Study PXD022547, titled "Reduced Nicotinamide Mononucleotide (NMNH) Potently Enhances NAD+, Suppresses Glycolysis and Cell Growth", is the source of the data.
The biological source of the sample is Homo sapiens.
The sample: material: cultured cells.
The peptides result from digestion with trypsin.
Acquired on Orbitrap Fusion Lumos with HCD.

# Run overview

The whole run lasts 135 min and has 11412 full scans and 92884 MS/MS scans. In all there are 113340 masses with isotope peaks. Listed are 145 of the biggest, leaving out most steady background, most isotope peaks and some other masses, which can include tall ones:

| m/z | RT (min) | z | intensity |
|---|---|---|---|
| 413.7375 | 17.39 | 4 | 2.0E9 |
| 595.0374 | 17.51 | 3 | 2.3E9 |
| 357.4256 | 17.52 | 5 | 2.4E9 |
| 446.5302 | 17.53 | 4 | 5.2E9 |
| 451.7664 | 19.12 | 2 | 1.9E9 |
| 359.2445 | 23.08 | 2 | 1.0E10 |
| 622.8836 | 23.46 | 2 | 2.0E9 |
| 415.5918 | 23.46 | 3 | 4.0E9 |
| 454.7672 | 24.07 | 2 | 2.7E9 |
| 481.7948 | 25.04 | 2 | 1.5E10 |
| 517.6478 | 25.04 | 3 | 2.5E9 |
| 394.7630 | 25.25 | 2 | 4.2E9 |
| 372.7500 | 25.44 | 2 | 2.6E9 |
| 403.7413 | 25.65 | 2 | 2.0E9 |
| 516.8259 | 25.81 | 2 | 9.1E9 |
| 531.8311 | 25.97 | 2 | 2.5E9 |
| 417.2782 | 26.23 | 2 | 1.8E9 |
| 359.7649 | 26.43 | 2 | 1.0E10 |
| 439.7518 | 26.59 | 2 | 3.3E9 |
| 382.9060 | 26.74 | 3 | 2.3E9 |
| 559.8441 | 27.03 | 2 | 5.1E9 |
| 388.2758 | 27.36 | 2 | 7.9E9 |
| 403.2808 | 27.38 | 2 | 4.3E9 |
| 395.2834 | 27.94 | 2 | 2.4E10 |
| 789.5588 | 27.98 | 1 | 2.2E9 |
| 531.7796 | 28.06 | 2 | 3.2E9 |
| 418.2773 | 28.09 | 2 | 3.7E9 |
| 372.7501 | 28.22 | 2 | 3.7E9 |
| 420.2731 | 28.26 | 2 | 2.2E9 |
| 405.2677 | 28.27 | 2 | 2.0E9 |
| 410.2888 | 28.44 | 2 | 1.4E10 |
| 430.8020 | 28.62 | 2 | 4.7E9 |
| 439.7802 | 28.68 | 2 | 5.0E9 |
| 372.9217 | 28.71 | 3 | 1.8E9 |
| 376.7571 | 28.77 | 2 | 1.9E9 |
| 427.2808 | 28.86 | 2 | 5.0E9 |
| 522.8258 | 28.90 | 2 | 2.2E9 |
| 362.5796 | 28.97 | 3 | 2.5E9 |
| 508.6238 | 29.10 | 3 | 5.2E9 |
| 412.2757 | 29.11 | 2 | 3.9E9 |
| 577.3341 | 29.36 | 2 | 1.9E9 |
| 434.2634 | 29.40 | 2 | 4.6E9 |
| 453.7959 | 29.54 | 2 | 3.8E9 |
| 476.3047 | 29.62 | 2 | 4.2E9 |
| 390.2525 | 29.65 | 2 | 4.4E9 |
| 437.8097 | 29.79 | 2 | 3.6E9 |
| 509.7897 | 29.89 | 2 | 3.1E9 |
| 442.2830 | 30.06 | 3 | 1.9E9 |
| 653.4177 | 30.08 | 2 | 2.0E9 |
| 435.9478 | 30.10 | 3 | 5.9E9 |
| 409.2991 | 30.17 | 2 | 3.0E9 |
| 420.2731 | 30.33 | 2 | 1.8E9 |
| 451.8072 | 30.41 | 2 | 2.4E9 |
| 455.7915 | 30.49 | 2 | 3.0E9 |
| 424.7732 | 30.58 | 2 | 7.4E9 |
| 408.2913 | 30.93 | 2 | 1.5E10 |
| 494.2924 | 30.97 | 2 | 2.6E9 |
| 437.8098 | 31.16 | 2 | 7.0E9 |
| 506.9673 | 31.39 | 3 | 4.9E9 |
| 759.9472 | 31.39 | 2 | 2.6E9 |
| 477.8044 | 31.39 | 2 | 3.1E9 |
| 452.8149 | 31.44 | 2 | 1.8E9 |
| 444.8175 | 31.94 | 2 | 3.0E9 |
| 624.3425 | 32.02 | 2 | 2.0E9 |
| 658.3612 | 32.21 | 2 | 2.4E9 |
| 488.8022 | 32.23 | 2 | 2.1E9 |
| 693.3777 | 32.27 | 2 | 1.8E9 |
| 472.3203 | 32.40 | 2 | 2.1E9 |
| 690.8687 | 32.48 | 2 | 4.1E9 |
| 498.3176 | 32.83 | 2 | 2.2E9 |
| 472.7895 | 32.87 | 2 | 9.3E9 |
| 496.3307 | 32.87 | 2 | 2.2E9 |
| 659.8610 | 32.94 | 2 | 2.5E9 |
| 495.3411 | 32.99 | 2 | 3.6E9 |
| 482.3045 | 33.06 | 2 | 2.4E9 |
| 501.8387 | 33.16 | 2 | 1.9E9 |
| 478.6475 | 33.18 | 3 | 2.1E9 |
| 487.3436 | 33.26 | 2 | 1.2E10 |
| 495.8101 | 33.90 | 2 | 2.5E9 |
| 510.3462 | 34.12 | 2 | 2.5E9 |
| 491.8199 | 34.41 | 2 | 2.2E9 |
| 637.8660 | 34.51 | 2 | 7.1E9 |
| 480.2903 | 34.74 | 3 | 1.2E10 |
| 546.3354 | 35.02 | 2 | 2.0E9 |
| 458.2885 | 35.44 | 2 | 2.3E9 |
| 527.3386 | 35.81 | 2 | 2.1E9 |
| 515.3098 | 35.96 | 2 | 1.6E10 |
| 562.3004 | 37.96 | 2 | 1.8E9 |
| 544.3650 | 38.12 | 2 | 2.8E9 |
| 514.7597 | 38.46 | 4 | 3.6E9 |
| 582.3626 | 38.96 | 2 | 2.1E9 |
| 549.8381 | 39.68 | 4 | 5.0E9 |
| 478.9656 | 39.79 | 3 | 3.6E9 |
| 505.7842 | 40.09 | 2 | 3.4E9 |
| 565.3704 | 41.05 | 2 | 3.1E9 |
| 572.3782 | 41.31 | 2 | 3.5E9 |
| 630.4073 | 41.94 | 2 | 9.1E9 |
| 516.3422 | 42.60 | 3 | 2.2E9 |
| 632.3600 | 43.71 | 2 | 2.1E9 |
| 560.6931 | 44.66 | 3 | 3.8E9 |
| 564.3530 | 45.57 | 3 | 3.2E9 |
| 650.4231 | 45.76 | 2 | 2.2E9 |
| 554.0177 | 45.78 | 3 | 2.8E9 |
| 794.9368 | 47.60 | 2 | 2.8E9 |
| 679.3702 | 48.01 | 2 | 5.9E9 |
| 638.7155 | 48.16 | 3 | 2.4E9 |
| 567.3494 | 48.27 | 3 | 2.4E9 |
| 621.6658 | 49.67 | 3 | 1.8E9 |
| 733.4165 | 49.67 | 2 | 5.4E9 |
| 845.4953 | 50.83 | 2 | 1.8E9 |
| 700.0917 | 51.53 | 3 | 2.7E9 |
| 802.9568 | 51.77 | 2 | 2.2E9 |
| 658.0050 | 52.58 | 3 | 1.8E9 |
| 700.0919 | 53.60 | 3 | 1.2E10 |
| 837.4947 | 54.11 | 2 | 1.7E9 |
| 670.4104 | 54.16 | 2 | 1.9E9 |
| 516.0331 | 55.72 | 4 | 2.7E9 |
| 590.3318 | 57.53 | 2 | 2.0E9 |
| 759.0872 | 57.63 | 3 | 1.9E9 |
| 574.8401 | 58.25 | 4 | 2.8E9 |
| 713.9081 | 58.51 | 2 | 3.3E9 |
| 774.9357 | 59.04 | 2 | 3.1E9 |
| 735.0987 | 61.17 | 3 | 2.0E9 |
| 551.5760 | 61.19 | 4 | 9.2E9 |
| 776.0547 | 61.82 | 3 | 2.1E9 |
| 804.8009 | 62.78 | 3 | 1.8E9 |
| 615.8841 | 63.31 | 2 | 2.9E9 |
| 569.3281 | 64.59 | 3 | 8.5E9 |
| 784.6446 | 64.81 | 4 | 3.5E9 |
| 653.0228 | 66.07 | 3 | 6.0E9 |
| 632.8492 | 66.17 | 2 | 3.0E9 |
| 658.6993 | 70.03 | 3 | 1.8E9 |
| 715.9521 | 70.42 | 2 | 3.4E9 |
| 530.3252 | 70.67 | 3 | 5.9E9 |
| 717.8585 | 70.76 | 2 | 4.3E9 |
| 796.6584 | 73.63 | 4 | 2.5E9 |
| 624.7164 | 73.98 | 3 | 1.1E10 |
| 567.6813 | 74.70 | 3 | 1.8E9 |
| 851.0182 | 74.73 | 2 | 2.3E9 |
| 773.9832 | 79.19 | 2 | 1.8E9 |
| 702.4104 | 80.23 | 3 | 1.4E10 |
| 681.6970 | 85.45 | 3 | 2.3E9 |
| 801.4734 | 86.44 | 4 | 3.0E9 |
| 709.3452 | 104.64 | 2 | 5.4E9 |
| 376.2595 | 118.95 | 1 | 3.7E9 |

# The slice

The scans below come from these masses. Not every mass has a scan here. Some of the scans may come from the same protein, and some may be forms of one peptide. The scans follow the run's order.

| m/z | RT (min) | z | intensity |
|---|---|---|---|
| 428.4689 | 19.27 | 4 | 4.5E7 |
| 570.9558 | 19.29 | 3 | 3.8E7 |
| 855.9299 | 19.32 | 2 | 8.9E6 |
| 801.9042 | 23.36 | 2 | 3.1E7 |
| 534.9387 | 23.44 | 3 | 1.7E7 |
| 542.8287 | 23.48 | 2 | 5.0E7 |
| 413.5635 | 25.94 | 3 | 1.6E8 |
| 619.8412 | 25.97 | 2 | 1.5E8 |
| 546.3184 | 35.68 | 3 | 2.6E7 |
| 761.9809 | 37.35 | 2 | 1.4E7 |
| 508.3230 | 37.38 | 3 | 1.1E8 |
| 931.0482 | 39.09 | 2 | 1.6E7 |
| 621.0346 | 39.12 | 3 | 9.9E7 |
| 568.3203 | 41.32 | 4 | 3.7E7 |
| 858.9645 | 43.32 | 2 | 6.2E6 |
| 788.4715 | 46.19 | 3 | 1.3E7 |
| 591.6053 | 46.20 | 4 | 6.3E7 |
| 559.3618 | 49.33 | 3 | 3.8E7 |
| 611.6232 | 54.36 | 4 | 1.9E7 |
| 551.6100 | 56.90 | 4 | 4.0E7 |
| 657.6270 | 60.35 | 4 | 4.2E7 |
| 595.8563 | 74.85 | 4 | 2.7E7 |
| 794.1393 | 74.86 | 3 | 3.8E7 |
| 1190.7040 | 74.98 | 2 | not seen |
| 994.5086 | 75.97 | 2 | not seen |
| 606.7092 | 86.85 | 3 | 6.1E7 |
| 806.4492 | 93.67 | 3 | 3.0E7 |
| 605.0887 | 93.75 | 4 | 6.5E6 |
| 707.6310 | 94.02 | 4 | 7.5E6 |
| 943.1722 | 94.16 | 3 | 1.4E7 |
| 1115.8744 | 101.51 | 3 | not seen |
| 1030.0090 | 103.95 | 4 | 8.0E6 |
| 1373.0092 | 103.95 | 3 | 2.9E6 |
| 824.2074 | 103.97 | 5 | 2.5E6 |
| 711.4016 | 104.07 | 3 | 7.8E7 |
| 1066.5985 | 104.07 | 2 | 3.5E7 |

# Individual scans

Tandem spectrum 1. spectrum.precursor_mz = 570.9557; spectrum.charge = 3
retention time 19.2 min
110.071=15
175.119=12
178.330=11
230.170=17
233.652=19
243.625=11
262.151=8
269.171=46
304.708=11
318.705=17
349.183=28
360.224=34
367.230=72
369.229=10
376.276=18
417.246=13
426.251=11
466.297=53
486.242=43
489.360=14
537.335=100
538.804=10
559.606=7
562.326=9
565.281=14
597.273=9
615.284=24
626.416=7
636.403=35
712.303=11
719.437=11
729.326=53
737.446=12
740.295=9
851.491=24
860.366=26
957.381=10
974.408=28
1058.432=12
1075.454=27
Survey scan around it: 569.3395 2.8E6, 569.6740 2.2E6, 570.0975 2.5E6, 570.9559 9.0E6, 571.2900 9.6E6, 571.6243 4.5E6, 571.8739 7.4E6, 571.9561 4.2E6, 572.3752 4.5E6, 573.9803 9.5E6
Peptide candidates:
- [+229.1629]-HVAVTNMNEHSSR (confidence 0.99)
Protein: Kinesin-1 heavy chain (KIF5B, P33176) (or a close relative)
Fragment annotation: {"110.07": "immonium H", "175.12": "y1", "230.17": "tag ion", "233.65": "b2++", "243.63": "y4++", "262.15": "y2", "269.17": "b3++", "318.71": "b4++", "349.18": "y3", "360.22": "b5-H2O++", "367.23": "b1", "369.23": "b5++", "417.25": "b6-H2O++", "426.25": "b6++", "466.30": "b2", "486.24": "y4", "537.34": "b3", "565.28": "prec-NH3+++", "597.27": "y5-H2O", "615.28": "y5", "636.40": "b4", "712.30": "y6-NH3", "719.44": "b5-H2O", "729.33": "y6", "737.45": "b5", "851.49": "b6", "860.37": "y7", "957.38": "y8-NH3", "974.41": "y8", "1058.43": "y9-NH3", "1075.45": "y9"}

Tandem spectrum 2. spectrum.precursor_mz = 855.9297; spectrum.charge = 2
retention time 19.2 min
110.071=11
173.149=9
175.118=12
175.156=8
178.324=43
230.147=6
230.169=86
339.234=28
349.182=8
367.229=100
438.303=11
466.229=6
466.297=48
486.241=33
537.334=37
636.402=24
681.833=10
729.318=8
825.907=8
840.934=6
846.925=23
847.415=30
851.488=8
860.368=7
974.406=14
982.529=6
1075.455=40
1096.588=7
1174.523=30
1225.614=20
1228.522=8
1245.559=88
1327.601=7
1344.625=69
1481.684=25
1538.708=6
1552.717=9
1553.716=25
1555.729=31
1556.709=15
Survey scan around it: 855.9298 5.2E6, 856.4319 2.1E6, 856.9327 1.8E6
Same neutral mass as scan 1, in a different charge state and at about the same time. Shared peaks include that scan's b6, y1, y3, y4, y6, y7, y8 and y9.
Peptide candidates:
- [+229.1629]-HVAVTNMNEHSSR (confidence 0.99)
Protein: Kinesin-1 heavy chain (KIF5B, P33176) (or a close relative)
Fragment annotation: {"110.07": "immonium H", "175.12": "y1", "230.17": "tag ion", "339.23": "a1", "349.18": "y3", "367.23": "b1", "438.30": "a2", "466.30": "b2", "486.24": "y4", "537.33": "b3", "636.40": "b4", "681.83": "b10++", "729.32": "y6", "846.93": "prec-H2O++", "847.42": "prec-NH3++", "851.49": "b6", "860.37": "y7", "974.41": "y8", "982.53": "b7", "1075.46": "y9", "1174.52": "y10", "1225.61": "b9", "1228.52": "y11-NH3", "1245.56": "y11", "1327.60": "y12-NH3", "1344.63": "y12"}

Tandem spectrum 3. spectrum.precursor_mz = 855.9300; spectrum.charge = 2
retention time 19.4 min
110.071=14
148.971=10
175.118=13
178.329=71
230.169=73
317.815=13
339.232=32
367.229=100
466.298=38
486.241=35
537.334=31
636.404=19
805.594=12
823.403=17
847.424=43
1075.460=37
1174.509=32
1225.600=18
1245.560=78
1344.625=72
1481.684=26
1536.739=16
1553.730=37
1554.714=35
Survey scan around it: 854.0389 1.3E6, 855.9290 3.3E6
The same neutral mass as scan 1, at another charge and at about the same time. The peaks in common include that scan's b1, b2, b3, b4, y1, y4 and y9.
Peptide candidates:
- [+229.1629]-HVAVTNMNEHSSR (confidence 0.99)
Protein: Kinesin-1 heavy chain (KIF5B, P33176) (or a close relative)
Fragment annotation: {"110.07": "immonium H", "175.12": "y1", "230.17": "tag ion", "339.23": "a1", "367.23": "b1", "466.30": "b2", "486.24": "y4", "537.33": "b3", "636.40": "b4", "847.42": "prec-NH3++", "1075.46": "y9", "1174.51": "y10", "1225.60": "b9", "1245.56": "y11", "1344.63": "y12", "1536.74": "b12"}

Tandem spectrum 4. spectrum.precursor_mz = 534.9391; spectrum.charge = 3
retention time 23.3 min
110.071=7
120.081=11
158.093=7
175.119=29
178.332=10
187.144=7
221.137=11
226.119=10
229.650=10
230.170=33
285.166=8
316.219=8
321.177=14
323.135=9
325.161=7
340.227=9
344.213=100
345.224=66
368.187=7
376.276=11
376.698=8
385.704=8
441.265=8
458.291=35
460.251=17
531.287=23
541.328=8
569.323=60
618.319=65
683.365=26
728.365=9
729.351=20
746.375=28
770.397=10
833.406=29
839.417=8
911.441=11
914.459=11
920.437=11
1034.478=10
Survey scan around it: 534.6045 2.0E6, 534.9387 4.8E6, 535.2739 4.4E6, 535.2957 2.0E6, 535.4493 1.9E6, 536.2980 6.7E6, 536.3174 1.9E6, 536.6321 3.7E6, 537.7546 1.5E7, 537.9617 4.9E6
Peptide candidates:
- [+229.1629]-NPQNSSQSADGLR (confidence 0.99)
Protein: Splicing factor U2AF 35 kDa subunit (U2AF1, Q01081)
Fragment annotation: {"158.09": "y1-NH3", "175.12": "y1", "226.12": "PQ internal", "230.17": "tag ion", "316.22": "a1", "344.21": "b1", "345.22": "y3", "441.27": "b2", "460.25": "y4", "531.29": "y5", "541.33": "a3", "569.32": "b3", "618.32": "y6", "683.37": "b4", "728.37": "y7-H2O", "729.35": "y7-NH3", "746.38": "y7", "770.40": "b5", "833.41": "y8", "839.42": "b6-H2O", "920.44": "y9", "1034.48": "y10"}

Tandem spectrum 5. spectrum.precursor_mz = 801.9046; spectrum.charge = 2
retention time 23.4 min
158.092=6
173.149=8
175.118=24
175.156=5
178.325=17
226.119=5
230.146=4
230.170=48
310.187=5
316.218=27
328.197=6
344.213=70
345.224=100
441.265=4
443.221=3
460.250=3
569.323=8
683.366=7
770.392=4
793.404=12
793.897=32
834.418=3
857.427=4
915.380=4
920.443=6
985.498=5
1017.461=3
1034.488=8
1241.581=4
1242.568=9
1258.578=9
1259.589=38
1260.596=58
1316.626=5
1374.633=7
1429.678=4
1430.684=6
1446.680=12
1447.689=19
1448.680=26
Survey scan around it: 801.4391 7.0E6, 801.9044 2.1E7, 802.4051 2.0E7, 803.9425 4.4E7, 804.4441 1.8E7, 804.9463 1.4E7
Same neutral mass as scan 4, at another charge and at about the same time. Shared peaks include scan 4's b3, b4, b5, y1, y3, y4, y9 and y10.
Peptide candidates:
- [+229.1629]-NPQNSSQSADGLR (confidence 0.99)
Protein: Splicing factor U2AF 35 kDa subunit (U2AF1, Q01081)
Fragment annotation: {"158.09": "y1-NH3", "175.12": "y1", "226.12": "PQ internal", "230.17": "tag ion", "316.22": "a1", "328.20": "y3-NH3", "344.21": "b1", "345.22": "y3", "441.27": "b2", "443.22": "y4-NH3", "460.25": "y4", "569.32": "b3", "683.37": "b4", "770.39": "b5", "793.40": "prec-NH3++", "857.43": "b6", "920.44": "y9", "985.50": "b7", "1017.46": "y10-NH3", "1034.49": "y10", "1242.57": "y12-NH3", "1258.58": "b10", "1259.59": "y12", "1260.60": "y12 iso1"}

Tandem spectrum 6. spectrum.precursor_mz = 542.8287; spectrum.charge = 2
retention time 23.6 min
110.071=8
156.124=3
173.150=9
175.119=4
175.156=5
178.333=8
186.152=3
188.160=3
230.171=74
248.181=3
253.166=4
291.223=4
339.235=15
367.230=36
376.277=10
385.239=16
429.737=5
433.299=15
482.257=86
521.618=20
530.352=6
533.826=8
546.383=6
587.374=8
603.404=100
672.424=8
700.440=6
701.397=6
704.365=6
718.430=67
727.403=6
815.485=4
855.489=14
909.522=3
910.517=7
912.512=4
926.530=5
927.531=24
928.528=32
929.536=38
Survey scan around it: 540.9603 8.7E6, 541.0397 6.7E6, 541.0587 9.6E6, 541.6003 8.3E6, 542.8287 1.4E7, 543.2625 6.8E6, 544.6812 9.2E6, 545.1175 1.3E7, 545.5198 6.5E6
Peptide candidates: no confident match

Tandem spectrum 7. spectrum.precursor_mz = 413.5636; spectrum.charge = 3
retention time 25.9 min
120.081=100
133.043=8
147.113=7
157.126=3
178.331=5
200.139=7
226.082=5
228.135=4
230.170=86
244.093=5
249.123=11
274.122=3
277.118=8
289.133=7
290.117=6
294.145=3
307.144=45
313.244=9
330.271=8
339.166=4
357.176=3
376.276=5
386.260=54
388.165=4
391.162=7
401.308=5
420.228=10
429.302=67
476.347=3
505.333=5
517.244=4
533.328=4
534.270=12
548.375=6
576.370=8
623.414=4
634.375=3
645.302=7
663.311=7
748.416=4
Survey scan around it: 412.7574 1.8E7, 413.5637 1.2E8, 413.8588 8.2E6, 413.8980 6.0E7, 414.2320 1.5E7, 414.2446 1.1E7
Peptide candidates:
- [+229.1629]-GFVTADMIR (confidence 0.85)
- none of these (confidence 0.15)
Protein: NADH-cytochrome b5 reductase 1 (CYB5R1, Q9UHQ9)
Fragment annotation: {"120.08": "immonium F", "230.17": "tag ion", "505.33": "a3", "517.24": "y4-NH3", "533.33": "b3", "534.27": "y4", "634.38": "b4"}

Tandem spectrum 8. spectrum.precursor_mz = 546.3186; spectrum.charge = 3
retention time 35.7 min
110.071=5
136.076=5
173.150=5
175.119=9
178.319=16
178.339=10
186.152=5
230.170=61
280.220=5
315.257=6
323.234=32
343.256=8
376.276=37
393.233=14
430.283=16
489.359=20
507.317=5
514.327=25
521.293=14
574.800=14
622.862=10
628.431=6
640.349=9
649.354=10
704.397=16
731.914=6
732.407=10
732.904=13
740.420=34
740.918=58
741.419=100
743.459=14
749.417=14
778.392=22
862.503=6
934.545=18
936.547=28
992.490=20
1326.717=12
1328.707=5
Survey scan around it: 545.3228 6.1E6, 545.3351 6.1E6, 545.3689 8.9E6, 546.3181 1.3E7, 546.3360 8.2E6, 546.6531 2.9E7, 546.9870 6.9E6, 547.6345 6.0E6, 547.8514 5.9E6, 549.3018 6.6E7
Peptide candidates:
- [+229.1629]-YQQEVDRIK[+229.1629] (confidence 0.99)
Protein: Kinesin-1 heavy chain (KIF5B, P33176) (or a close relative)
Fragment annotation: {"136.08": "immonium Y", "230.17": "tag ion", "323.23": "y3++", "376.28": "y1", "393.23": "b1", "430.28": "y5++", "489.36": "y2", "521.29": "b2", "574.80": "b7++", "622.86": "y8++", "628.43": "y3-NH3", "649.35": "b3", "743.46": "y4-NH3", "778.39": "b4", "992.49": "b6"}

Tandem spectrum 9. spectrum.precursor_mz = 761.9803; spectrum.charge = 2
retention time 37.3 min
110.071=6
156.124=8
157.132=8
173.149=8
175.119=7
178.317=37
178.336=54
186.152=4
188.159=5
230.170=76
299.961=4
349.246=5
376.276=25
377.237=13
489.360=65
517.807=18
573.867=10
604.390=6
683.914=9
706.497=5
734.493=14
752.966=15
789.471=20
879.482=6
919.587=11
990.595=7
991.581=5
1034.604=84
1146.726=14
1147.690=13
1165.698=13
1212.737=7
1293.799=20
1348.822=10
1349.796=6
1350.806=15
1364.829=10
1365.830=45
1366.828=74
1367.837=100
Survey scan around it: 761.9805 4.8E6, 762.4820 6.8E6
Peptide candidates:
- [+229.1629]-FK[+229.1629]GQDLK[+229.1629] (confidence 0.98)
Protein: RNA-binding protein 26 (RBM26, Q5T8P6)
Fragment annotation: {"230.17": "tag ion", "349.25": "a1", "376.28": "y1", "377.24": "b1", "489.36": "y2", "517.81": "b5++", "573.87": "y6++", "604.39": "y3", "706.50": "a2", "734.49": "b2", "789.47": "y5", "919.59": "b4", "1034.60": "b5", "1146.73": "y6", "1147.69": "b6"}

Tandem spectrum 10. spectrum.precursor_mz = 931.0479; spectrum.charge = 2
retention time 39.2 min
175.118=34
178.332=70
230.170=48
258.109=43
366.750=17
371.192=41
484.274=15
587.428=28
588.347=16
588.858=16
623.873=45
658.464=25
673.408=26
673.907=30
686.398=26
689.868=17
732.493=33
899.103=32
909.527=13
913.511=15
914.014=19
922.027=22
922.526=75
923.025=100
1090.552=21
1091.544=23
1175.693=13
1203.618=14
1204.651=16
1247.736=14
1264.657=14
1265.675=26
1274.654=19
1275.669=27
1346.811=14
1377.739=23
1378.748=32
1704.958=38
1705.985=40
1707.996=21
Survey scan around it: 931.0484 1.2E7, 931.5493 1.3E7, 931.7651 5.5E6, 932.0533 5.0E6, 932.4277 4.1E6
Peptide candidates:
- [+229.1629]-K[+229.1629]AISSTEAVLNNR (confidence 0.99)
Protein: RNA-binding protein 26 (RBM26, Q5T8P6) (or a close relative)
Fragment annotation: {"175.12": "y1", "230.17": "tag ion", "587.43": "b1", "588.35": "b7++", "623.87": "b8++", "658.46": "b2", "673.41": "b9++", "673.91": "b9++ iso1", "686.40": "y6", "922.03": "prec-H2O++", "922.53": "prec-NH3++", "923.03": "prec-NH3++ iso1", "1090.55": "y10", "1175.69": "b7", "1203.62": "y11", "1274.65": "y12"}

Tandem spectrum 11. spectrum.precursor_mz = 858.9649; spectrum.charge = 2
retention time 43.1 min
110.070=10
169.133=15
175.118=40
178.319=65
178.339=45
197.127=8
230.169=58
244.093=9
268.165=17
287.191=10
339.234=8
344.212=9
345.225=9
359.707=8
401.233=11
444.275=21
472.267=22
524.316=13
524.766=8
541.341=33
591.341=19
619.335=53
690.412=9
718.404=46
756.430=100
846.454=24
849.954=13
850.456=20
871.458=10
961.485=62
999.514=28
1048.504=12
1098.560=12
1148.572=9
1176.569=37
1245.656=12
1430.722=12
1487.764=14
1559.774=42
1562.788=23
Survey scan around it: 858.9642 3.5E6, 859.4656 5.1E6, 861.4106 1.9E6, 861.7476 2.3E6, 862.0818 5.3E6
Peptide candidates:
- [+229.1629]-GGGAFVQN[+0.9840]SQPVAVR (confidence 0.99)
Protein: Kinesin-1 heavy chain (KIF5B, P33176)
Fragment annotation: {"169.13": "PV-CO internal", "175.12": "y1", "197.13": "PV internal", "230.17": "tag ion", "244.09": "QN[+0.9840] internal", "268.17": "PVA internal", "287.19": "b1", "344.21": "b2", "345.23": "y3", "401.23": "b3", "444.28": "a4", "472.27": "b4", "524.32": "y5-NH3", "541.34": "y5", "591.34": "a5", "619.34": "b5", "690.41": "a6", "718.40": "b6", "756.43": "y7", "846.45": "b7", "849.95": "prec-H2O++", "850.46": "prec-NH3++", "871.46": "y8", "961.49": "b8", "999.51": "y9", "1048.50": "b9", "1176.57": "b10", "1245.66": "y11", "1430.72": "y14"}

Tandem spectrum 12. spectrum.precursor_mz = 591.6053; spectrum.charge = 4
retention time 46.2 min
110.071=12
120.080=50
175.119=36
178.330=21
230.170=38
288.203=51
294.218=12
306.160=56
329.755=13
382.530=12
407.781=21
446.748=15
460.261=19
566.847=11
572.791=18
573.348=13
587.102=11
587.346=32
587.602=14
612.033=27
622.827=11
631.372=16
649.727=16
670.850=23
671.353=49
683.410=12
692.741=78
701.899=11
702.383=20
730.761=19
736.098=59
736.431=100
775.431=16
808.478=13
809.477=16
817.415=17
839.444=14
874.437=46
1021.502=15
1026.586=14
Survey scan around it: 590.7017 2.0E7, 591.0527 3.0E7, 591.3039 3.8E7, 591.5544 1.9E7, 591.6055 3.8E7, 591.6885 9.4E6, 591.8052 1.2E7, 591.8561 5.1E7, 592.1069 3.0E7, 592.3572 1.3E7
Peptide candidates:
- [+229.1629]-K[+229.1629]VQFGNENTK[+229.1629]LELR (confidence 0.99)
Protein: RNA-binding protein 26 (RBM26, Q5T8P6)
Fragment annotation: {"120.08": "immonium F", "175.12": "y1", "230.17": "tag ion", "288.20": "y2", "294.22": "b1++", "407.78": "b3++", "566.85": "b6++", "587.10": "prec-H2O++++", "587.35": "prec-NH3++++", "587.60": "prec-NH3++++ iso1", "612.03": "b10+++", "631.37": "b7++", "649.73": "b11+++", "692.74": "b12+++", "701.90": "y10++", "775.43": "y11++"}
Looks chimeric with: [+229.1629]-ETLEDGFPVHDGK[+229.1629]GDMR, charge 4, m/z 591.05; its peaks: y2 306.16, b2 460.26, b3 573.35, b4 702.38, b5 817.42, b6 874.44, b7 1021.50

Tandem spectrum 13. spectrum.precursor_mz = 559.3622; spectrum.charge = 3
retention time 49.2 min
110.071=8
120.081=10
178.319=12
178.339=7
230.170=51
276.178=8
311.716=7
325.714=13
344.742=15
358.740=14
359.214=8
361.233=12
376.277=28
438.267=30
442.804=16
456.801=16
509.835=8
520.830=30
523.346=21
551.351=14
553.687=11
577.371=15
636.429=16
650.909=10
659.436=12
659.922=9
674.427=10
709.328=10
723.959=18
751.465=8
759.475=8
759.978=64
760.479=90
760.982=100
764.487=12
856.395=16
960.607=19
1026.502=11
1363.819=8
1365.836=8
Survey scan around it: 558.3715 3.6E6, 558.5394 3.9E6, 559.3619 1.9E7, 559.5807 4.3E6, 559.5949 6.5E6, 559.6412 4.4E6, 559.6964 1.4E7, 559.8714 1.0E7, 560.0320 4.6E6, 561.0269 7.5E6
Peptide candidates:
- [+229.1629]-EK[+229.1629]PVQLFK[+229.1629] (confidence 0.99)
Protein: WD repeat-containing protein 89 (WDR89, Q96FK6)
Fragment annotation: {"120.08": "immonium F", "230.17": "tag ion", "358.74": "b2++", "359.21": "b1", "376.28": "y1", "456.80": "b4++", "520.83": "b5++", "523.35": "y2", "553.69": "prec-NH3+++", "577.37": "b6++", "636.43": "y3", "650.91": "b7++", "659.44": "y7++", "764.49": "y4", "960.61": "y6"}
Looks chimeric with: [+229.1629]-AHLVAVFNEYQR, charge 3, m/z 559.31; its peaks: b2 438.27, b3 551.35, y5 709.33, y6 856.40, y8 1026.50

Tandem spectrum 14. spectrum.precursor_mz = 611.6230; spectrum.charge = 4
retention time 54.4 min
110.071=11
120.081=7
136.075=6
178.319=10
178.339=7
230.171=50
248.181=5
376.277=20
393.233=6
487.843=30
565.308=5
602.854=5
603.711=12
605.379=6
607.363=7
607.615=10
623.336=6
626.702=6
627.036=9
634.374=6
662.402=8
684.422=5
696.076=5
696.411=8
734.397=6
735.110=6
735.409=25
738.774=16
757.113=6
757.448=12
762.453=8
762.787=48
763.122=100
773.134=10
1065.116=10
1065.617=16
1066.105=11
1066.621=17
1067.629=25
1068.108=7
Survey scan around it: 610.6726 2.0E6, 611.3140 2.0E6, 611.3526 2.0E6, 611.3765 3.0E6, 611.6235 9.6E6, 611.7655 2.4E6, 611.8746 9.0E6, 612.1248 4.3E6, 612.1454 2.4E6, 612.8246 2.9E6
Peptide candidates:
- [+229.1629]-YLEK[+229.1629]QFSDLK[+229.1629]QK[+229.1629] (confidence 0.99)
Protein: Phosphopentomutase (PGM2, Q96G03)
Fragment annotation: {"120.08": "immonium F", "136.08": "immonium Y", "230.17": "tag ion", "376.28": "y1", "393.23": "b1", "487.84": "y4++", "603.71": "y9+++", "607.36": "prec-NH3++++", "607.62": "prec-NH3++++ iso1", "634.37": "b6++", "662.40": "y7++", "684.42": "y11+++", "735.41": "b8++"}

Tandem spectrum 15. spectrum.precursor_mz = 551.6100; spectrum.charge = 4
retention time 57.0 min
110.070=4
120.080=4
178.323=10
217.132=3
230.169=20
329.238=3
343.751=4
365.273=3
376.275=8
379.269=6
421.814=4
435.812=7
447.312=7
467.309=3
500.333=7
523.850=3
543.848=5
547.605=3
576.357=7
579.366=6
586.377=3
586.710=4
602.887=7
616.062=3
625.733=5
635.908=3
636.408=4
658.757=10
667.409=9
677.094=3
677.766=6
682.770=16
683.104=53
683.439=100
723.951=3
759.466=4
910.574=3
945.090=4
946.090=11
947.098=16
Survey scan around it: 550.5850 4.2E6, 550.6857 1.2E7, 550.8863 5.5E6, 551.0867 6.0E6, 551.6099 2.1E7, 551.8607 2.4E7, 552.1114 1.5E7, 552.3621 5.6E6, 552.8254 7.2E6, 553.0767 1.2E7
Peptide candidates:
- [+229.1629]-VK[+229.1629]ALESALK[+229.1629]EAK[+229.1629] (confidence 0.99)
Protein: Kinesin-1 heavy chain (KIF5B, P33176) (or a close relative)
Fragment annotation: {"230.17": "tag ion", "329.24": "b1", "343.75": "b2++", "376.28": "y1", "379.27": "b3++", "435.81": "b4++", "447.31": "y2", "467.31": "y4++", "500.33": "b5++", "523.85": "y5++", "543.85": "b6++", "576.36": "y3", "579.37": "b7++", "586.38": "b10+++", "586.71": "b10+++ iso1", "602.89": "y7++", "625.73": "y11+++", "635.91": "b8++", "636.41": "b8++ iso1", "667.41": "y8++", "723.95": "y9++", "759.47": "y10++"}

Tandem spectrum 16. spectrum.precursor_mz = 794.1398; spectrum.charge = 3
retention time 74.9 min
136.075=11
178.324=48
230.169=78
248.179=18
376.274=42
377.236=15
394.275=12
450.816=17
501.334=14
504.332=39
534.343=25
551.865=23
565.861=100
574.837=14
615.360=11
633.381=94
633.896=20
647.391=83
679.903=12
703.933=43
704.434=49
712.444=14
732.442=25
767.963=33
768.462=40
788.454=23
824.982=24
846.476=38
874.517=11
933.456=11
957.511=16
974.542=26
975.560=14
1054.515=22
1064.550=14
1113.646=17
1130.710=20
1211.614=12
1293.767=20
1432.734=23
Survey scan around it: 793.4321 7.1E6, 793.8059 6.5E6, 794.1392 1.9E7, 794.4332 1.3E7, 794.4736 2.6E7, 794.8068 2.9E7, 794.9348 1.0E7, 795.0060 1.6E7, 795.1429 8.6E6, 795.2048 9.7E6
Peptide candidates:
- [+229.1629]-IK[+229.1629]SLTEYLQNVEQK[+229.1629] (confidence 0.99)
Protein: Kinesin-1 heavy chain (KIF5B, P33176)
Fragment annotation: {"136.08": "immonium Y", "230.17": "tag ion", "376.27": "y1", "394.28": "b3++", "450.82": "b4++", "504.33": "y2", "565.86": "b6++", "615.36": "y3-H2O", "647.39": "b7++", "703.93": "b8++", "704.43": "b8++ iso1", "732.44": "y4", "767.96": "b9++", "768.46": "b9++ iso1", "788.45": "prec-NH3+++", "824.98": "b10++", "874.52": "b11++", "957.51": "y6-NH3", "974.54": "y6", "1130.71": "b6", "1293.77": "b7"}

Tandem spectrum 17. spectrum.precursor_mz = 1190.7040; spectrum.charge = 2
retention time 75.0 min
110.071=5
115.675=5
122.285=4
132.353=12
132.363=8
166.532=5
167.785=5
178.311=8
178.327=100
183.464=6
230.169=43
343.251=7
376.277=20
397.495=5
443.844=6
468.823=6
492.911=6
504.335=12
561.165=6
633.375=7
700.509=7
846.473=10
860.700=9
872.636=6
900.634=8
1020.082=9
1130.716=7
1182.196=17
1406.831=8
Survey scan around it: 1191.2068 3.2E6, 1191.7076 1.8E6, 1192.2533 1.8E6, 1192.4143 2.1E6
Same neutral mass as scan 16, at another charge and at about the same time. Shared peaks include scan 16's b6, y1 and y2.
Peptide candidates:
- [+229.1629]-IK[+229.1629]SLTEYLQNVEQK[+229.1629] (confidence 0.99)
Protein: Kinesin-1 heavy chain (KIF5B, P33176)
Fragment annotation: {"230.17": "tag ion", "343.25": "b1", "376.28": "y1", "504.34": "y2", "633.38": "y3", "700.51": "b2", "846.47": "y5", "872.64": "a4", "900.63": "b4", "1130.72": "b6", "1182.20": "prec-NH3++"}

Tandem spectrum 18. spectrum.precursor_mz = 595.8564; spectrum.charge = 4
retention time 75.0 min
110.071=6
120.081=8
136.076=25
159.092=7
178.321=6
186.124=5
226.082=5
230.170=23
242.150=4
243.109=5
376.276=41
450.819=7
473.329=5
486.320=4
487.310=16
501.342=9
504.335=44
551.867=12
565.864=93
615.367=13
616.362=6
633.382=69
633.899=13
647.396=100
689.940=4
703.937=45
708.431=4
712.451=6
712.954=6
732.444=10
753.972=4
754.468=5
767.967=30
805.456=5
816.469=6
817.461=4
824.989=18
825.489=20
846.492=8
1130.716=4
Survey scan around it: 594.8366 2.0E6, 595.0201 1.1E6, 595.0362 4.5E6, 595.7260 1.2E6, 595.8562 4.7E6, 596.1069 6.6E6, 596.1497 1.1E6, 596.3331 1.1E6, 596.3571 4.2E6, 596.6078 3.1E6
Same neutral mass as scan 16, at another charge and at about the same time. Recurring here: scan 16's b6++, b7++, b8++, b9++, b10++, y1, y2 and y4.
Peptide candidates:
- [+229.1629]-IK[+229.1629]SLTEYLQNVEQK[+229.1629] (confidence 0.99)
Protein: Kinesin-1 heavy chain (KIF5B, P33176)
Fragment annotation: {"136.08": "immonium Y", "230.17": "tag ion", "242.15": "LQ internal", "243.11": "QN internal", "376.28": "y1", "450.82": "b4++", "487.31": "y2-NH3", "501.34": "b5++", "504.34": "y2", "565.86": "b6++", "615.37": "y3-H2O", "633.38": "y3", "647.40": "b7++", "703.94": "b8++", "732.44": "y4", "767.97": "b9++", "816.47": "b10-NH3++", "824.99": "b10++", "825.49": "b10++ iso1", "846.49": "y5", "1130.72": "b6"}

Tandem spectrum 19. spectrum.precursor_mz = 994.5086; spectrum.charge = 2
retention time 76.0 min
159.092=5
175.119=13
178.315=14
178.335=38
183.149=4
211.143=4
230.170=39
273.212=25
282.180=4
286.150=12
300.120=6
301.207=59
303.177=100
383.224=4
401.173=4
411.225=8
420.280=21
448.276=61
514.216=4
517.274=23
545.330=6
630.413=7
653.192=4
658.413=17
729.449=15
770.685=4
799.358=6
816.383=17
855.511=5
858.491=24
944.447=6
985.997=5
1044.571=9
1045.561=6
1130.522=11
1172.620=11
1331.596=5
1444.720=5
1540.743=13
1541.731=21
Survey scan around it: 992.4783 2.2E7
Peptide candidates:
- [+229.1629]-AFPLAEWQPSDVDQR (confidence 0.99)
Protein: Methyltransferase-like 26 (METTL26, Q96S19)
Fragment annotation: {"159.09": "immonium W", "175.12": "y1", "183.15": "PL-CO internal", "211.14": "PL internal", "230.17": "tag ion", "273.21": "a1", "282.18": "PLA internal", "286.15": "y2-NH3", "300.12": "PSD internal", "301.21": "b1", "303.18": "y2", "401.17": "y3-NH3", "411.23": "PLAE internal", "420.28": "a2", "448.28": "b2", "514.22": "PSDVD internal", "517.27": "y4", "545.33": "b3", "630.41": "a4", "658.41": "b4", "729.45": "b5", "799.36": "y7-NH3", "816.38": "y7", "858.49": "b6", "944.45": "y8", "986.00": "prec-NH3++", "1044.57": "b7", "1130.52": "y9", "1172.62": "b8", "1540.74": "y13"}

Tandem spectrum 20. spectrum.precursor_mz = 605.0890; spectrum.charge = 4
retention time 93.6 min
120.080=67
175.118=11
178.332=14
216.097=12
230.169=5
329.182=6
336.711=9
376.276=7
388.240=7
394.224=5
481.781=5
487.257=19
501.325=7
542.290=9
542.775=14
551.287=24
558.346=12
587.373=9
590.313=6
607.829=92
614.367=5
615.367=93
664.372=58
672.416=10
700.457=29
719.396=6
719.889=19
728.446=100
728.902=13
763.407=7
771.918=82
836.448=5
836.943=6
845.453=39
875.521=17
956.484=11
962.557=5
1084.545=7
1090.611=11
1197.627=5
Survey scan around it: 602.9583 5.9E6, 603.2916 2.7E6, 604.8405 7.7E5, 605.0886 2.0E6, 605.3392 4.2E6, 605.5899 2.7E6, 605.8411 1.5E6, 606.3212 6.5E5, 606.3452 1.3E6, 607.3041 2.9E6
Peptide candidates:
- [+229.1629]-GTLGGLFSQILQGEDIVRER (confidence 0.99)
Protein: Apoptosis inhibitor 5 (API5, Q9BZZ5)
Fragment annotation: {"120.08": "immonium F", "175.12": "y1", "216.10": "SQ internal", "230.17": "tag ion", "329.18": "SQI internal", "336.71": "y5++", "388.24": "b2", "394.22": "y6++", "487.26": "y8++", "501.33": "b3", "542.78": "y9-NH3++", "551.29": "y9++", "558.35": "b4", "587.37": "a5", "607.83": "y10++", "615.37": "b5", "664.37": "y11++", "672.42": "y5", "700.46": "a6", "719.40": "y12-H2O++", "719.89": "y12-NH3++", "728.45": "b6", "763.41": "y13-NH3++", "771.92": "y13++", "836.45": "y14-H2O++", "836.94": "y14-NH3++", "845.45": "y14++", "875.52": "b7", "956.48": "y8-NH3", "962.56": "b8", "1084.55": "y9-NH3", "1090.61": "b9", "1197.63": "y10-NH3"}

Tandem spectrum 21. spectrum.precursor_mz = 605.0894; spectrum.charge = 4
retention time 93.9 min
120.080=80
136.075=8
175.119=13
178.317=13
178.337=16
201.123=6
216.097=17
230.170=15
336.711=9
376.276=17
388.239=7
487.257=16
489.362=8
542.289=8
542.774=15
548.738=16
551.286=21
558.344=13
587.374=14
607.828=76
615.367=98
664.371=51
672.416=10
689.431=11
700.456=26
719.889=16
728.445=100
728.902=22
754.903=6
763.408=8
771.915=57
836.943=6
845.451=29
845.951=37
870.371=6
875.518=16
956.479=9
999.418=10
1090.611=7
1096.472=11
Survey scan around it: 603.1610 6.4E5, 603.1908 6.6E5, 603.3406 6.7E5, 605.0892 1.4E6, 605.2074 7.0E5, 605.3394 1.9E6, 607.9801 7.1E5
The same precursor as scan 20 and at about the same time. Shared peaks include scan 20's y5, y5++, y8++, y9++, y10++, y11++, y13++ and y14++.
Peptide candidates:
- [+229.1629]-GTLGGLFSQILQGEDIVRER (confidence 0.99)
Protein: Apoptosis inhibitor 5 (API5, Q9BZZ5)
Fragment annotation: {"120.08": "immonium F", "175.12": "y1", "216.10": "SQ internal", "230.17": "tag ion", "336.71": "y5++", "388.24": "b2", "487.26": "y8++", "542.77": "y9-NH3++", "551.29": "y9++", "558.34": "b4", "587.37": "a5", "607.83": "y10++", "615.37": "b5", "664.37": "y11++", "672.42": "y5", "700.46": "a6", "719.89": "y12-NH3++", "728.45": "b6", "763.41": "y13-NH3++", "771.92": "y13++", "836.94": "y14-NH3++", "845.45": "y14++", "845.95": "y14++ iso1", "875.52": "b7", "956.48": "y8-NH3", "1090.61": "b9"}

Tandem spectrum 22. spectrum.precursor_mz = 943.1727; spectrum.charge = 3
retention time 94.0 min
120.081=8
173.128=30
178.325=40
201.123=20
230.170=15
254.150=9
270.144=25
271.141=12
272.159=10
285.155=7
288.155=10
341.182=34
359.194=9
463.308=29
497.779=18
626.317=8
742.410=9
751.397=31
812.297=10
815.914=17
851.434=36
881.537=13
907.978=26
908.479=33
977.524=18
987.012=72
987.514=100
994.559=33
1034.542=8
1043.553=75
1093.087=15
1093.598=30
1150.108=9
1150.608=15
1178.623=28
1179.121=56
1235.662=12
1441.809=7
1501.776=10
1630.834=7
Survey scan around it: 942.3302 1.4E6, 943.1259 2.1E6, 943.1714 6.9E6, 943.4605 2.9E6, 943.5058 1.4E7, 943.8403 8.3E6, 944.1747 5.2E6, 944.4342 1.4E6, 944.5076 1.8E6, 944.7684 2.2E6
Peptide candidates:
- SLSALGNVISALAEGSTYVPYRDSK[+229.1629] (confidence 0.99)
Protein: Kinesin-1 heavy chain (KIF5B, P33176)
Fragment annotation: {"173.13": "a2", "201.12": "b2", "230.17": "tag ion", "254.15": "LSA-H2O internal", "270.14": "b3-H2O", "271.14": "GNV internal", "272.16": "LSA internal", "285.16": "LGN internal", "288.16": "b3", "341.18": "b4-H2O", "359.19": "b4", "463.31": "y2", "497.78": "y6++", "626.32": "b7-NH3", "742.41": "b8", "751.40": "y11++", "815.91": "y12++", "851.43": "y13++", "907.98": "y14++", "908.48": "y14++ iso1", "977.52": "y6-NH3", "987.01": "y16++", "987.51": "y16++ iso1", "994.56": "y6", "1034.54": "y17-H2O++", "1043.55": "y17++", "1093.09": "y18++", "1150.11": "y19++", "1150.61": "y19++ iso1", "1178.62": "y20++", "1179.12": "y20++ iso1", "1501.78": "y11", "1630.83": "y12"}

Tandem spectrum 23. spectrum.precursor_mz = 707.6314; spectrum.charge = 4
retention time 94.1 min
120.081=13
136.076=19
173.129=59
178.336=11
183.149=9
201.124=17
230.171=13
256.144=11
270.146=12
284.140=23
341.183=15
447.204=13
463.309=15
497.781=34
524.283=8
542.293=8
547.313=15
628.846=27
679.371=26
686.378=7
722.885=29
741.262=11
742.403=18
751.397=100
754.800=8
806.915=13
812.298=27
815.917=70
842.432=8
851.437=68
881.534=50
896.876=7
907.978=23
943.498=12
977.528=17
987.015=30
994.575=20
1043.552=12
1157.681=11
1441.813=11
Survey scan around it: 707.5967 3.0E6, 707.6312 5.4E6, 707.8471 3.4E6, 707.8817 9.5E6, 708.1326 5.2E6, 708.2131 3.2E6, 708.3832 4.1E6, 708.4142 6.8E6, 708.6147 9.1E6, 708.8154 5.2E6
Same neutral mass as scan 22, at another charge and at about the same time. Shared peaks include scan 22's y2, y6++, y11++, y12++, y13++, y14++, y16++ and y17++.
Peptide candidates:
- SLSALGNVISALAEGSTYVPYRDSK[+229.1629] (confidence 0.99)
Protein: Kinesin-1 heavy chain (KIF5B, P33176)
Fragment annotation: {"136.08": "immonium Y", "173.13": "a2", "201.12": "b2", "230.17": "tag ion", "270.15": "b3-H2O", "341.18": "b4-H2O", "463.31": "y2", "497.78": "y6++", "547.31": "y7++", "628.85": "y8++", "679.37": "y9++", "722.89": "y10++", "742.40": "b8", "751.40": "y11++", "806.92": "y12-H2O++", "815.92": "y12++", "842.43": "y13-H2O++", "851.44": "y13++", "907.98": "y14++", "943.50": "y15++", "977.53": "y6-NH3", "987.02": "y16++", "1043.55": "y17++"}

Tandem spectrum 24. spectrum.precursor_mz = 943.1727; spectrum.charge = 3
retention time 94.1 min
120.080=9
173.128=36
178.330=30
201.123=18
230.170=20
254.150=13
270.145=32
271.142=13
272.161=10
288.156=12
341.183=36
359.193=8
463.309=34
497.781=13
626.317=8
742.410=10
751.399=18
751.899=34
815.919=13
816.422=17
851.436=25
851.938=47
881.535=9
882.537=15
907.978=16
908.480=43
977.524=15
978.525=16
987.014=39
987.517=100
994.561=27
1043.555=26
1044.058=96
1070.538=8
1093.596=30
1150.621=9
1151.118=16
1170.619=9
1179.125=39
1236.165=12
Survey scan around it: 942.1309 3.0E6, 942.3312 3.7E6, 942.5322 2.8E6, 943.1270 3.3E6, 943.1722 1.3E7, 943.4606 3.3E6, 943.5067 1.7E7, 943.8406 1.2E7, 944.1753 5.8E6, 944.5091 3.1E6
The same precursor as scan 22 and at about the same time. The peaks in common include that scan's y6, y6++, y11++, y12++, y13++, y14++, y16++ and y17++.
Peptide candidates:
- SLSALGNVISALAEGSTYVPYRDSK[+229.1629] (confidence 0.90)
Protein: Kinesin-1 heavy chain (KIF5B, P33176)
Fragment annotation: {"173.13": "a2", "201.12": "b2", "230.17": "tag ion", "254.15": "LSA-H2O internal", "270.15": "b3-H2O", "271.14": "GNV internal", "272.16": "LSA internal", "288.16": "b3", "341.18": "b4-H2O", "359.19": "b4", "463.31": "y2", "497.78": "y6++", "626.32": "b7-NH3", "742.41": "b8", "751.40": "y11++", "815.92": "y12++", "816.42": "y12++ iso1", "851.44": "y13++", "851.94": "y13++ iso1", "907.98": "y14++", "977.52": "y6-NH3", "978.53": "y6-NH3 iso1", "987.01": "y16++", "994.56": "y6", "1043.56": "y17++"}

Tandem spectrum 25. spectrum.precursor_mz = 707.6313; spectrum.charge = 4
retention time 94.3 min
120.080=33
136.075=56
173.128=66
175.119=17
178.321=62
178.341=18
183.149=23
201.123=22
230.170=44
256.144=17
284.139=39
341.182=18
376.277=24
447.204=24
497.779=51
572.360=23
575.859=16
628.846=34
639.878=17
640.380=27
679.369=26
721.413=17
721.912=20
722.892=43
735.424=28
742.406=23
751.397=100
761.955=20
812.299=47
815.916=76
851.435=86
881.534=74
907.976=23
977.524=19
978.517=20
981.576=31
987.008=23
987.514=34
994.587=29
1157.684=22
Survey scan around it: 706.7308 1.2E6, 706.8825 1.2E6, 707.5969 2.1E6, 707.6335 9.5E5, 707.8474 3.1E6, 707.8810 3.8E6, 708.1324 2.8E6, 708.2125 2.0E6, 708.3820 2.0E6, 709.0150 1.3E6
The same neutral mass as scan 22, at another charge and at about the same time. The peaks in common include scan 22's b2, b8, y6++, y11++, y12++, y13++, y14++ and y16++.
Peptide candidates:
- SLSALGNVISALAEGSTYVPYRDSK[+229.1629] (confidence 0.99)
Protein: Kinesin-1 heavy chain (KIF5B, P33176)
Fragment annotation: {"136.08": "immonium Y", "173.13": "a2", "201.12": "b2", "230.17": "tag ion", "341.18": "b4-H2O", "376.28": "y1", "497.78": "y6++", "628.85": "y8++", "679.37": "y9++", "722.89": "y10++", "742.41": "b8", "751.40": "y11++", "815.92": "y12++", "851.44": "y13++", "907.98": "y14++", "977.52": "y6-NH3", "987.01": "y16++", "987.51": "y16++ iso1"}

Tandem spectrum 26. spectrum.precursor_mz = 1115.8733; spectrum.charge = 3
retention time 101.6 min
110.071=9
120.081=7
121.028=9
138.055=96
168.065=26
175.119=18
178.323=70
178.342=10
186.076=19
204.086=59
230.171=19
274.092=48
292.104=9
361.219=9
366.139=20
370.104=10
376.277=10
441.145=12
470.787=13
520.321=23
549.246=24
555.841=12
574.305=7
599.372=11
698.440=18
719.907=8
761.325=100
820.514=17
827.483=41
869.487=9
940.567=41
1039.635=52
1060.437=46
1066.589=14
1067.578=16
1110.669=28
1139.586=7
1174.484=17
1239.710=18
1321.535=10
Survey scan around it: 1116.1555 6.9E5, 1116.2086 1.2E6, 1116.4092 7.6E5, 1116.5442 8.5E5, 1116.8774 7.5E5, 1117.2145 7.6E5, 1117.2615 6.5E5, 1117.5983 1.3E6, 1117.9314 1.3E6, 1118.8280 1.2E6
Peptide candidates:
- [+229.1629]-QQLVELVAEQADLEQTFNPSDPDC[+57.0215]VDR (confidence 0.99)
Protein: Apoptosis inhibitor 5 (API5, Q9BZZ5)
Fragment annotation: {"120.08": "immonium F", "175.12": "y1", "230.17": "tag ion", "549.25": "y4", "599.37": "b3", "698.44": "b4", "761.33": "y6", "827.48": "b5", "940.57": "b6", "1039.64": "b7", "1060.44": "y9", "1110.67": "b8", "1174.48": "y10", "1239.71": "b9"}

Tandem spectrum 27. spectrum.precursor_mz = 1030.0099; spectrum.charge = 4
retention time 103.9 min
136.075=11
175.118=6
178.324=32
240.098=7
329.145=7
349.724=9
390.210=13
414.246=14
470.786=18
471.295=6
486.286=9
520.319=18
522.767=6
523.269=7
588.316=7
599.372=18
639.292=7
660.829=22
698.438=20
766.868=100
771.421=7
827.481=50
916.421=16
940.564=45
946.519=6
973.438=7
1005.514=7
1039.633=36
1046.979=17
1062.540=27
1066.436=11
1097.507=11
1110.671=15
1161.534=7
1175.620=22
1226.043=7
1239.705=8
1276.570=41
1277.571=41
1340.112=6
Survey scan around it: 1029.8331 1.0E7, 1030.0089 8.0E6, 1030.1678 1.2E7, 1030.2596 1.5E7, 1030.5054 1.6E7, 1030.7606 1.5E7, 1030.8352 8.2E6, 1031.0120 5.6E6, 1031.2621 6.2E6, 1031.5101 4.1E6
Relative to scan 26, the neutral mass is about 771.41 Da heavier. The peaks in common include scan 26's b3, b4, b5, b6, b7, b8, b9 and y1.
Peptide candidates:
- [+229.1629]-QQLVELVAEQADLEQTFNPSDPDC[+57.0215]VDRLLQC[+57.0215]TR (confidence 0.99)
Protein: Apoptosis inhibitor 5 (API5, Q9BZZ5)
Fragment annotation: {"175.12": "y1", "329.15": "AEQ internal", "486.29": "b2", "522.77": "y8-NH3++", "523.27": "y8-NH3++ iso1", "599.37": "b3", "660.83": "y10++", "698.44": "b4", "766.87": "y12++", "827.48": "b5", "916.42": "y15++", "940.56": "b6", "946.52": "y7", "973.44": "y16++", "1039.63": "b7", "1046.98": "y17++", "1097.51": "y18++", "1110.67": "b8", "1161.53": "y19++", "1226.04": "y20++", "1239.71": "b9", "1340.11": "y22++"}
Looks chimeric with: [+229.1629]-QLGENFSGIYC[+57.0215]SLLPLGC[+57.0215]WSADSQR, charge 3, m/z 1029.84; its peaks: y3 390.21, b5 771.42, b7 1005.51, b8 1062.54, y9 1066.44, b9 1175.62, y11 1276.57

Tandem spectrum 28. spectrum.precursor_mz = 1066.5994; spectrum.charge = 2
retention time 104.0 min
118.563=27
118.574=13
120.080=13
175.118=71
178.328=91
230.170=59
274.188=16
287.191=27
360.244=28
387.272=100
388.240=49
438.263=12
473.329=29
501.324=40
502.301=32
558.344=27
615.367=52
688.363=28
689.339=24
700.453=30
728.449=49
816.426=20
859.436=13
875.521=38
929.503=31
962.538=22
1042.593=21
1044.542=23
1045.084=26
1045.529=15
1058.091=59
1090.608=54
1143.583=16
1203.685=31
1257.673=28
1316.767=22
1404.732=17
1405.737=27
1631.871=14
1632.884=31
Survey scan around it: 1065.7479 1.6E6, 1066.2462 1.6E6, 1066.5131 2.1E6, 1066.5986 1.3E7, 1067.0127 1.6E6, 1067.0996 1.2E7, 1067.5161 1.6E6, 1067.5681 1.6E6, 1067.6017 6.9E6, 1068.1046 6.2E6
Against scan 20, this peptide measures about 285.14 Da lighter. Shared peaks include that scan's b3, b4, b5, b6, b7, b8, b9 and y1. Moved by the same mass: that scan's y5 to 387.27 (y3 here).
Peptide candidates:
- [+229.1629]-GTLGGLFSQILQGEDIVR (confidence 0.99)
Protein: Apoptosis inhibitor 5 (API5, Q9BZZ5)
Fragment annotation: {"120.08": "immonium F", "175.12": "y1", "230.17": "tag ion", "274.19": "y2", "287.19": "b1", "360.24": "a2", "387.27": "y3", "388.24": "b2", "473.33": "a3", "501.32": "b3", "502.30": "y4", "558.34": "b4", "615.37": "b5", "688.36": "y6", "700.45": "a6", "728.45": "b6", "816.43": "y7", "875.52": "b7", "929.50": "y8", "962.54": "b8", "1042.59": "y9", "1058.09": "prec-NH3++", "1090.61": "b9", "1203.69": "b10", "1257.67": "y11", "1316.77": "b11", "1404.73": "y12", "1405.74": "y12 iso1", "1631.87": "y15"}

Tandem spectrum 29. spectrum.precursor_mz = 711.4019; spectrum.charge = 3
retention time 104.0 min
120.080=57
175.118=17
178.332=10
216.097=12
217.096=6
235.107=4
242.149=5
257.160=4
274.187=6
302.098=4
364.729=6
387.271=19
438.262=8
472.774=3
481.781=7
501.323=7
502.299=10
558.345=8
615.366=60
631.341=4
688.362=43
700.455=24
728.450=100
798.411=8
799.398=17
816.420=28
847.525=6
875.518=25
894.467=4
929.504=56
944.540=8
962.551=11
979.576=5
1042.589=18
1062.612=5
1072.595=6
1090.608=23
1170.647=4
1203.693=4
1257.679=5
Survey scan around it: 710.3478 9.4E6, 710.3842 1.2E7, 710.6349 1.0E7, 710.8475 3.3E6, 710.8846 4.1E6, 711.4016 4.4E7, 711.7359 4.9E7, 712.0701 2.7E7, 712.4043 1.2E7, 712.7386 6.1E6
Same neutral mass as scan 28, at another charge and at about the same time. The peaks in common include scan 28's y2, y3, y4, y6, y7, y8, y9 and y11.
Peptide candidates:
- [+229.1629]-GTLGGLFSQILQGEDIVR (confidence 0.99)
Protein: Apoptosis inhibitor 5 (API5, Q9BZZ5)
Fragment annotation: {"120.08": "immonium F", "175.12": "y1", "216.10": "SQ internal", "217.10": "FS-H2O internal", "235.11": "FS internal", "242.15": "QI internal", "257.16": "y2-NH3", "274.19": "y2", "302.10": "GED internal", "387.27": "y3", "501.32": "b3", "502.30": "y4", "558.35": "b4", "615.37": "b5", "631.34": "y5", "688.36": "y6", "700.46": "a6", "728.45": "b6", "798.41": "y7-H2O", "799.40": "y7-NH3", "816.42": "y7", "847.53": "a7", "875.52": "b7", "929.50": "y8", "944.54": "b8-H2O", "962.55": "b8", "1042.59": "y9", "1062.61": "a9", "1072.60": "b9-H2O", "1090.61": "b9", "1170.65": "y10", "1203.69": "b10", "1257.68": "y11"}

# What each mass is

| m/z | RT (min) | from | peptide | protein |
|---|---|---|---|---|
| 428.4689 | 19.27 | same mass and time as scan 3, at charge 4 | [+229.1629]-HVAVTNMNEHSSR | KIF5B (or a close relative) |
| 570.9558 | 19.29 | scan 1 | [+229.1629]-HVAVTNMNEHSSR | KIF5B (or a close relative) |
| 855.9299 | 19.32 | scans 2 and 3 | [+229.1629]-HVAVTNMNEHSSR | KIF5B (or a close relative) |
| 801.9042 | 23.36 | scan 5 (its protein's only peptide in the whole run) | [+229.1629]-NPQNSSQSADGLR | U2AF1 (rests on one peptide) |
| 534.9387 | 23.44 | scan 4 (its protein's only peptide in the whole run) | [+229.1629]-NPQNSSQSADGLR | U2AF1 (rests on one peptide) |
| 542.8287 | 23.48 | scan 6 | unknown | - |
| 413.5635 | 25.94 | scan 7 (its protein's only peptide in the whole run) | [+229.1629]-GFVTADMIR | CYB5R1 (rests on one peptide) |
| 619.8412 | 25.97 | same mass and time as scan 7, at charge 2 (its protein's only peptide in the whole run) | [+229.1629]-GFVTADMIR | CYB5R1 (rests on one peptide) |
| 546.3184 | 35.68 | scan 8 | [+229.1629]-YQQEVDRIK[+229.1629] | KIF5B (or a close relative) |
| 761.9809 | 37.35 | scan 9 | [+229.1629]-FK[+229.1629]GQDLK[+229.1629] | RBM26 |
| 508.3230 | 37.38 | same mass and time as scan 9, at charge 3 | [+229.1629]-FK[+229.1629]GQDLK[+229.1629] | RBM26 |
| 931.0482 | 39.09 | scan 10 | [+229.1629]-K[+229.1629]AISSTEAVLNNR | RBM26 (or a close relative) |
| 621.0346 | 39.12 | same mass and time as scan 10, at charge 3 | [+229.1629]-K[+229.1629]AISSTEAVLNNR | RBM26 (or a close relative) |
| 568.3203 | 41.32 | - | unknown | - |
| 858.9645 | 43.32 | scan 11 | [+229.1629]-GGGAFVQN[+0.9840]SQPVAVR | KIF5B |
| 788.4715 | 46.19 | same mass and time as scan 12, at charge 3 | [+229.1629]-K[+229.1629]VQFGNENTK[+229.1629]LELR | RBM26 |
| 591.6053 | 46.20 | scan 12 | [+229.1629]-K[+229.1629]VQFGNENTK[+229.1629]LELR | RBM26 |
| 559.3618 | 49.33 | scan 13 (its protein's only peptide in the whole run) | [+229.1629]-EK[+229.1629]PVQLFK[+229.1629] | WDR89 (rests on one peptide) |
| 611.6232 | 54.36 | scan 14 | [+229.1629]-YLEK[+229.1629]QFSDLK[+229.1629]QK[+229.1629] | PGM2 |
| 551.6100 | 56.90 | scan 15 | [+229.1629]-VK[+229.1629]ALESALK[+229.1629]EAK[+229.1629] | KIF5B (or a close relative) |
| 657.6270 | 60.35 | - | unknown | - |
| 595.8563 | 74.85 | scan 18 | [+229.1629]-IK[+229.1629]SLTEYLQNVEQK[+229.1629] | KIF5B |
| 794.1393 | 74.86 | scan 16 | [+229.1629]-IK[+229.1629]SLTEYLQNVEQK[+229.1629] | KIF5B |
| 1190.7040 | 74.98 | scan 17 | [+229.1629]-IK[+229.1629]SLTEYLQNVEQK[+229.1629] | KIF5B |
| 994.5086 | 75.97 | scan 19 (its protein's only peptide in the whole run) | [+229.1629]-AFPLAEWQPSDVDQR | METTL26 (rests on one peptide) |
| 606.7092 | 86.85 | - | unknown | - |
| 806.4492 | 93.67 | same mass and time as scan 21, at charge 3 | [+229.1629]-GTLGGLFSQILQGEDIVRER | API5 |
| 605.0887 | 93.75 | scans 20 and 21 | [+229.1629]-GTLGGLFSQILQGEDIVRER | API5 |
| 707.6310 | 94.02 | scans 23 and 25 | SLSALGNVISALAEGSTYVPYRDSK[+229.1629] | KIF5B |
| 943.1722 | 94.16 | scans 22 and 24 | SLSALGNVISALAEGSTYVPYRDSK[+229.1629] | KIF5B |
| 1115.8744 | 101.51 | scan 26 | [+229.1629]-QQLVELVAEQADLEQTFNPSDPDC[+57.0215]VDR | API5 |
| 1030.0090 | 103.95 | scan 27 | [+229.1629]-QQLVELVAEQADLEQTFNPSDPDC[+57.0215]VDRLLQC[+57.0215]TR | API5 |
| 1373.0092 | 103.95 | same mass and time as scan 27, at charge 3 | [+229.1629]-QQLVELVAEQADLEQTFNPSDPDC[+57.0215]VDRLLQC[+57.0215]TR | API5 |
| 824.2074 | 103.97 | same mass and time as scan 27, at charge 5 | [+229.1629]-QQLVELVAEQADLEQTFNPSDPDC[+57.0215]VDRLLQC[+57.0215]TR | API5 |
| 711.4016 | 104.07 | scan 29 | [+229.1629]-GTLGGLFSQILQGEDIVR | API5 |
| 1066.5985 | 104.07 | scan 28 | [+229.1629]-GTLGGLFSQILQGEDIVR | API5 |

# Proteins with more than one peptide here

- Scans 1, 2, 3, 8, 11, 15, 16, 17, 18, 22, 23, 24 and 25: 6 peptides of Kinesin-1 heavy chain (KIF5B, P33176). These scans cover residues 191-203, 257-281, 643-656, 874-885, 895-903 and 942-956 of its 963 residues. 3 of the peptides could also come from a close relative.
- Scans 9, 10 and 12: 3 peptides of RNA-binding protein 26 (RBM26, Q5T8P6). These scans cover residues 524-537, 585-597 and 948-954 of its 1007 residues. 1 of the peptides could also come from a close relative.
- Scans 20, 21, 26, 27, 28 and 29: 4 peptides of Apoptosis inhibitor 5 (API5, Q9BZZ5). These scans cover residues 131-150 and 211-243 of its 524 residues.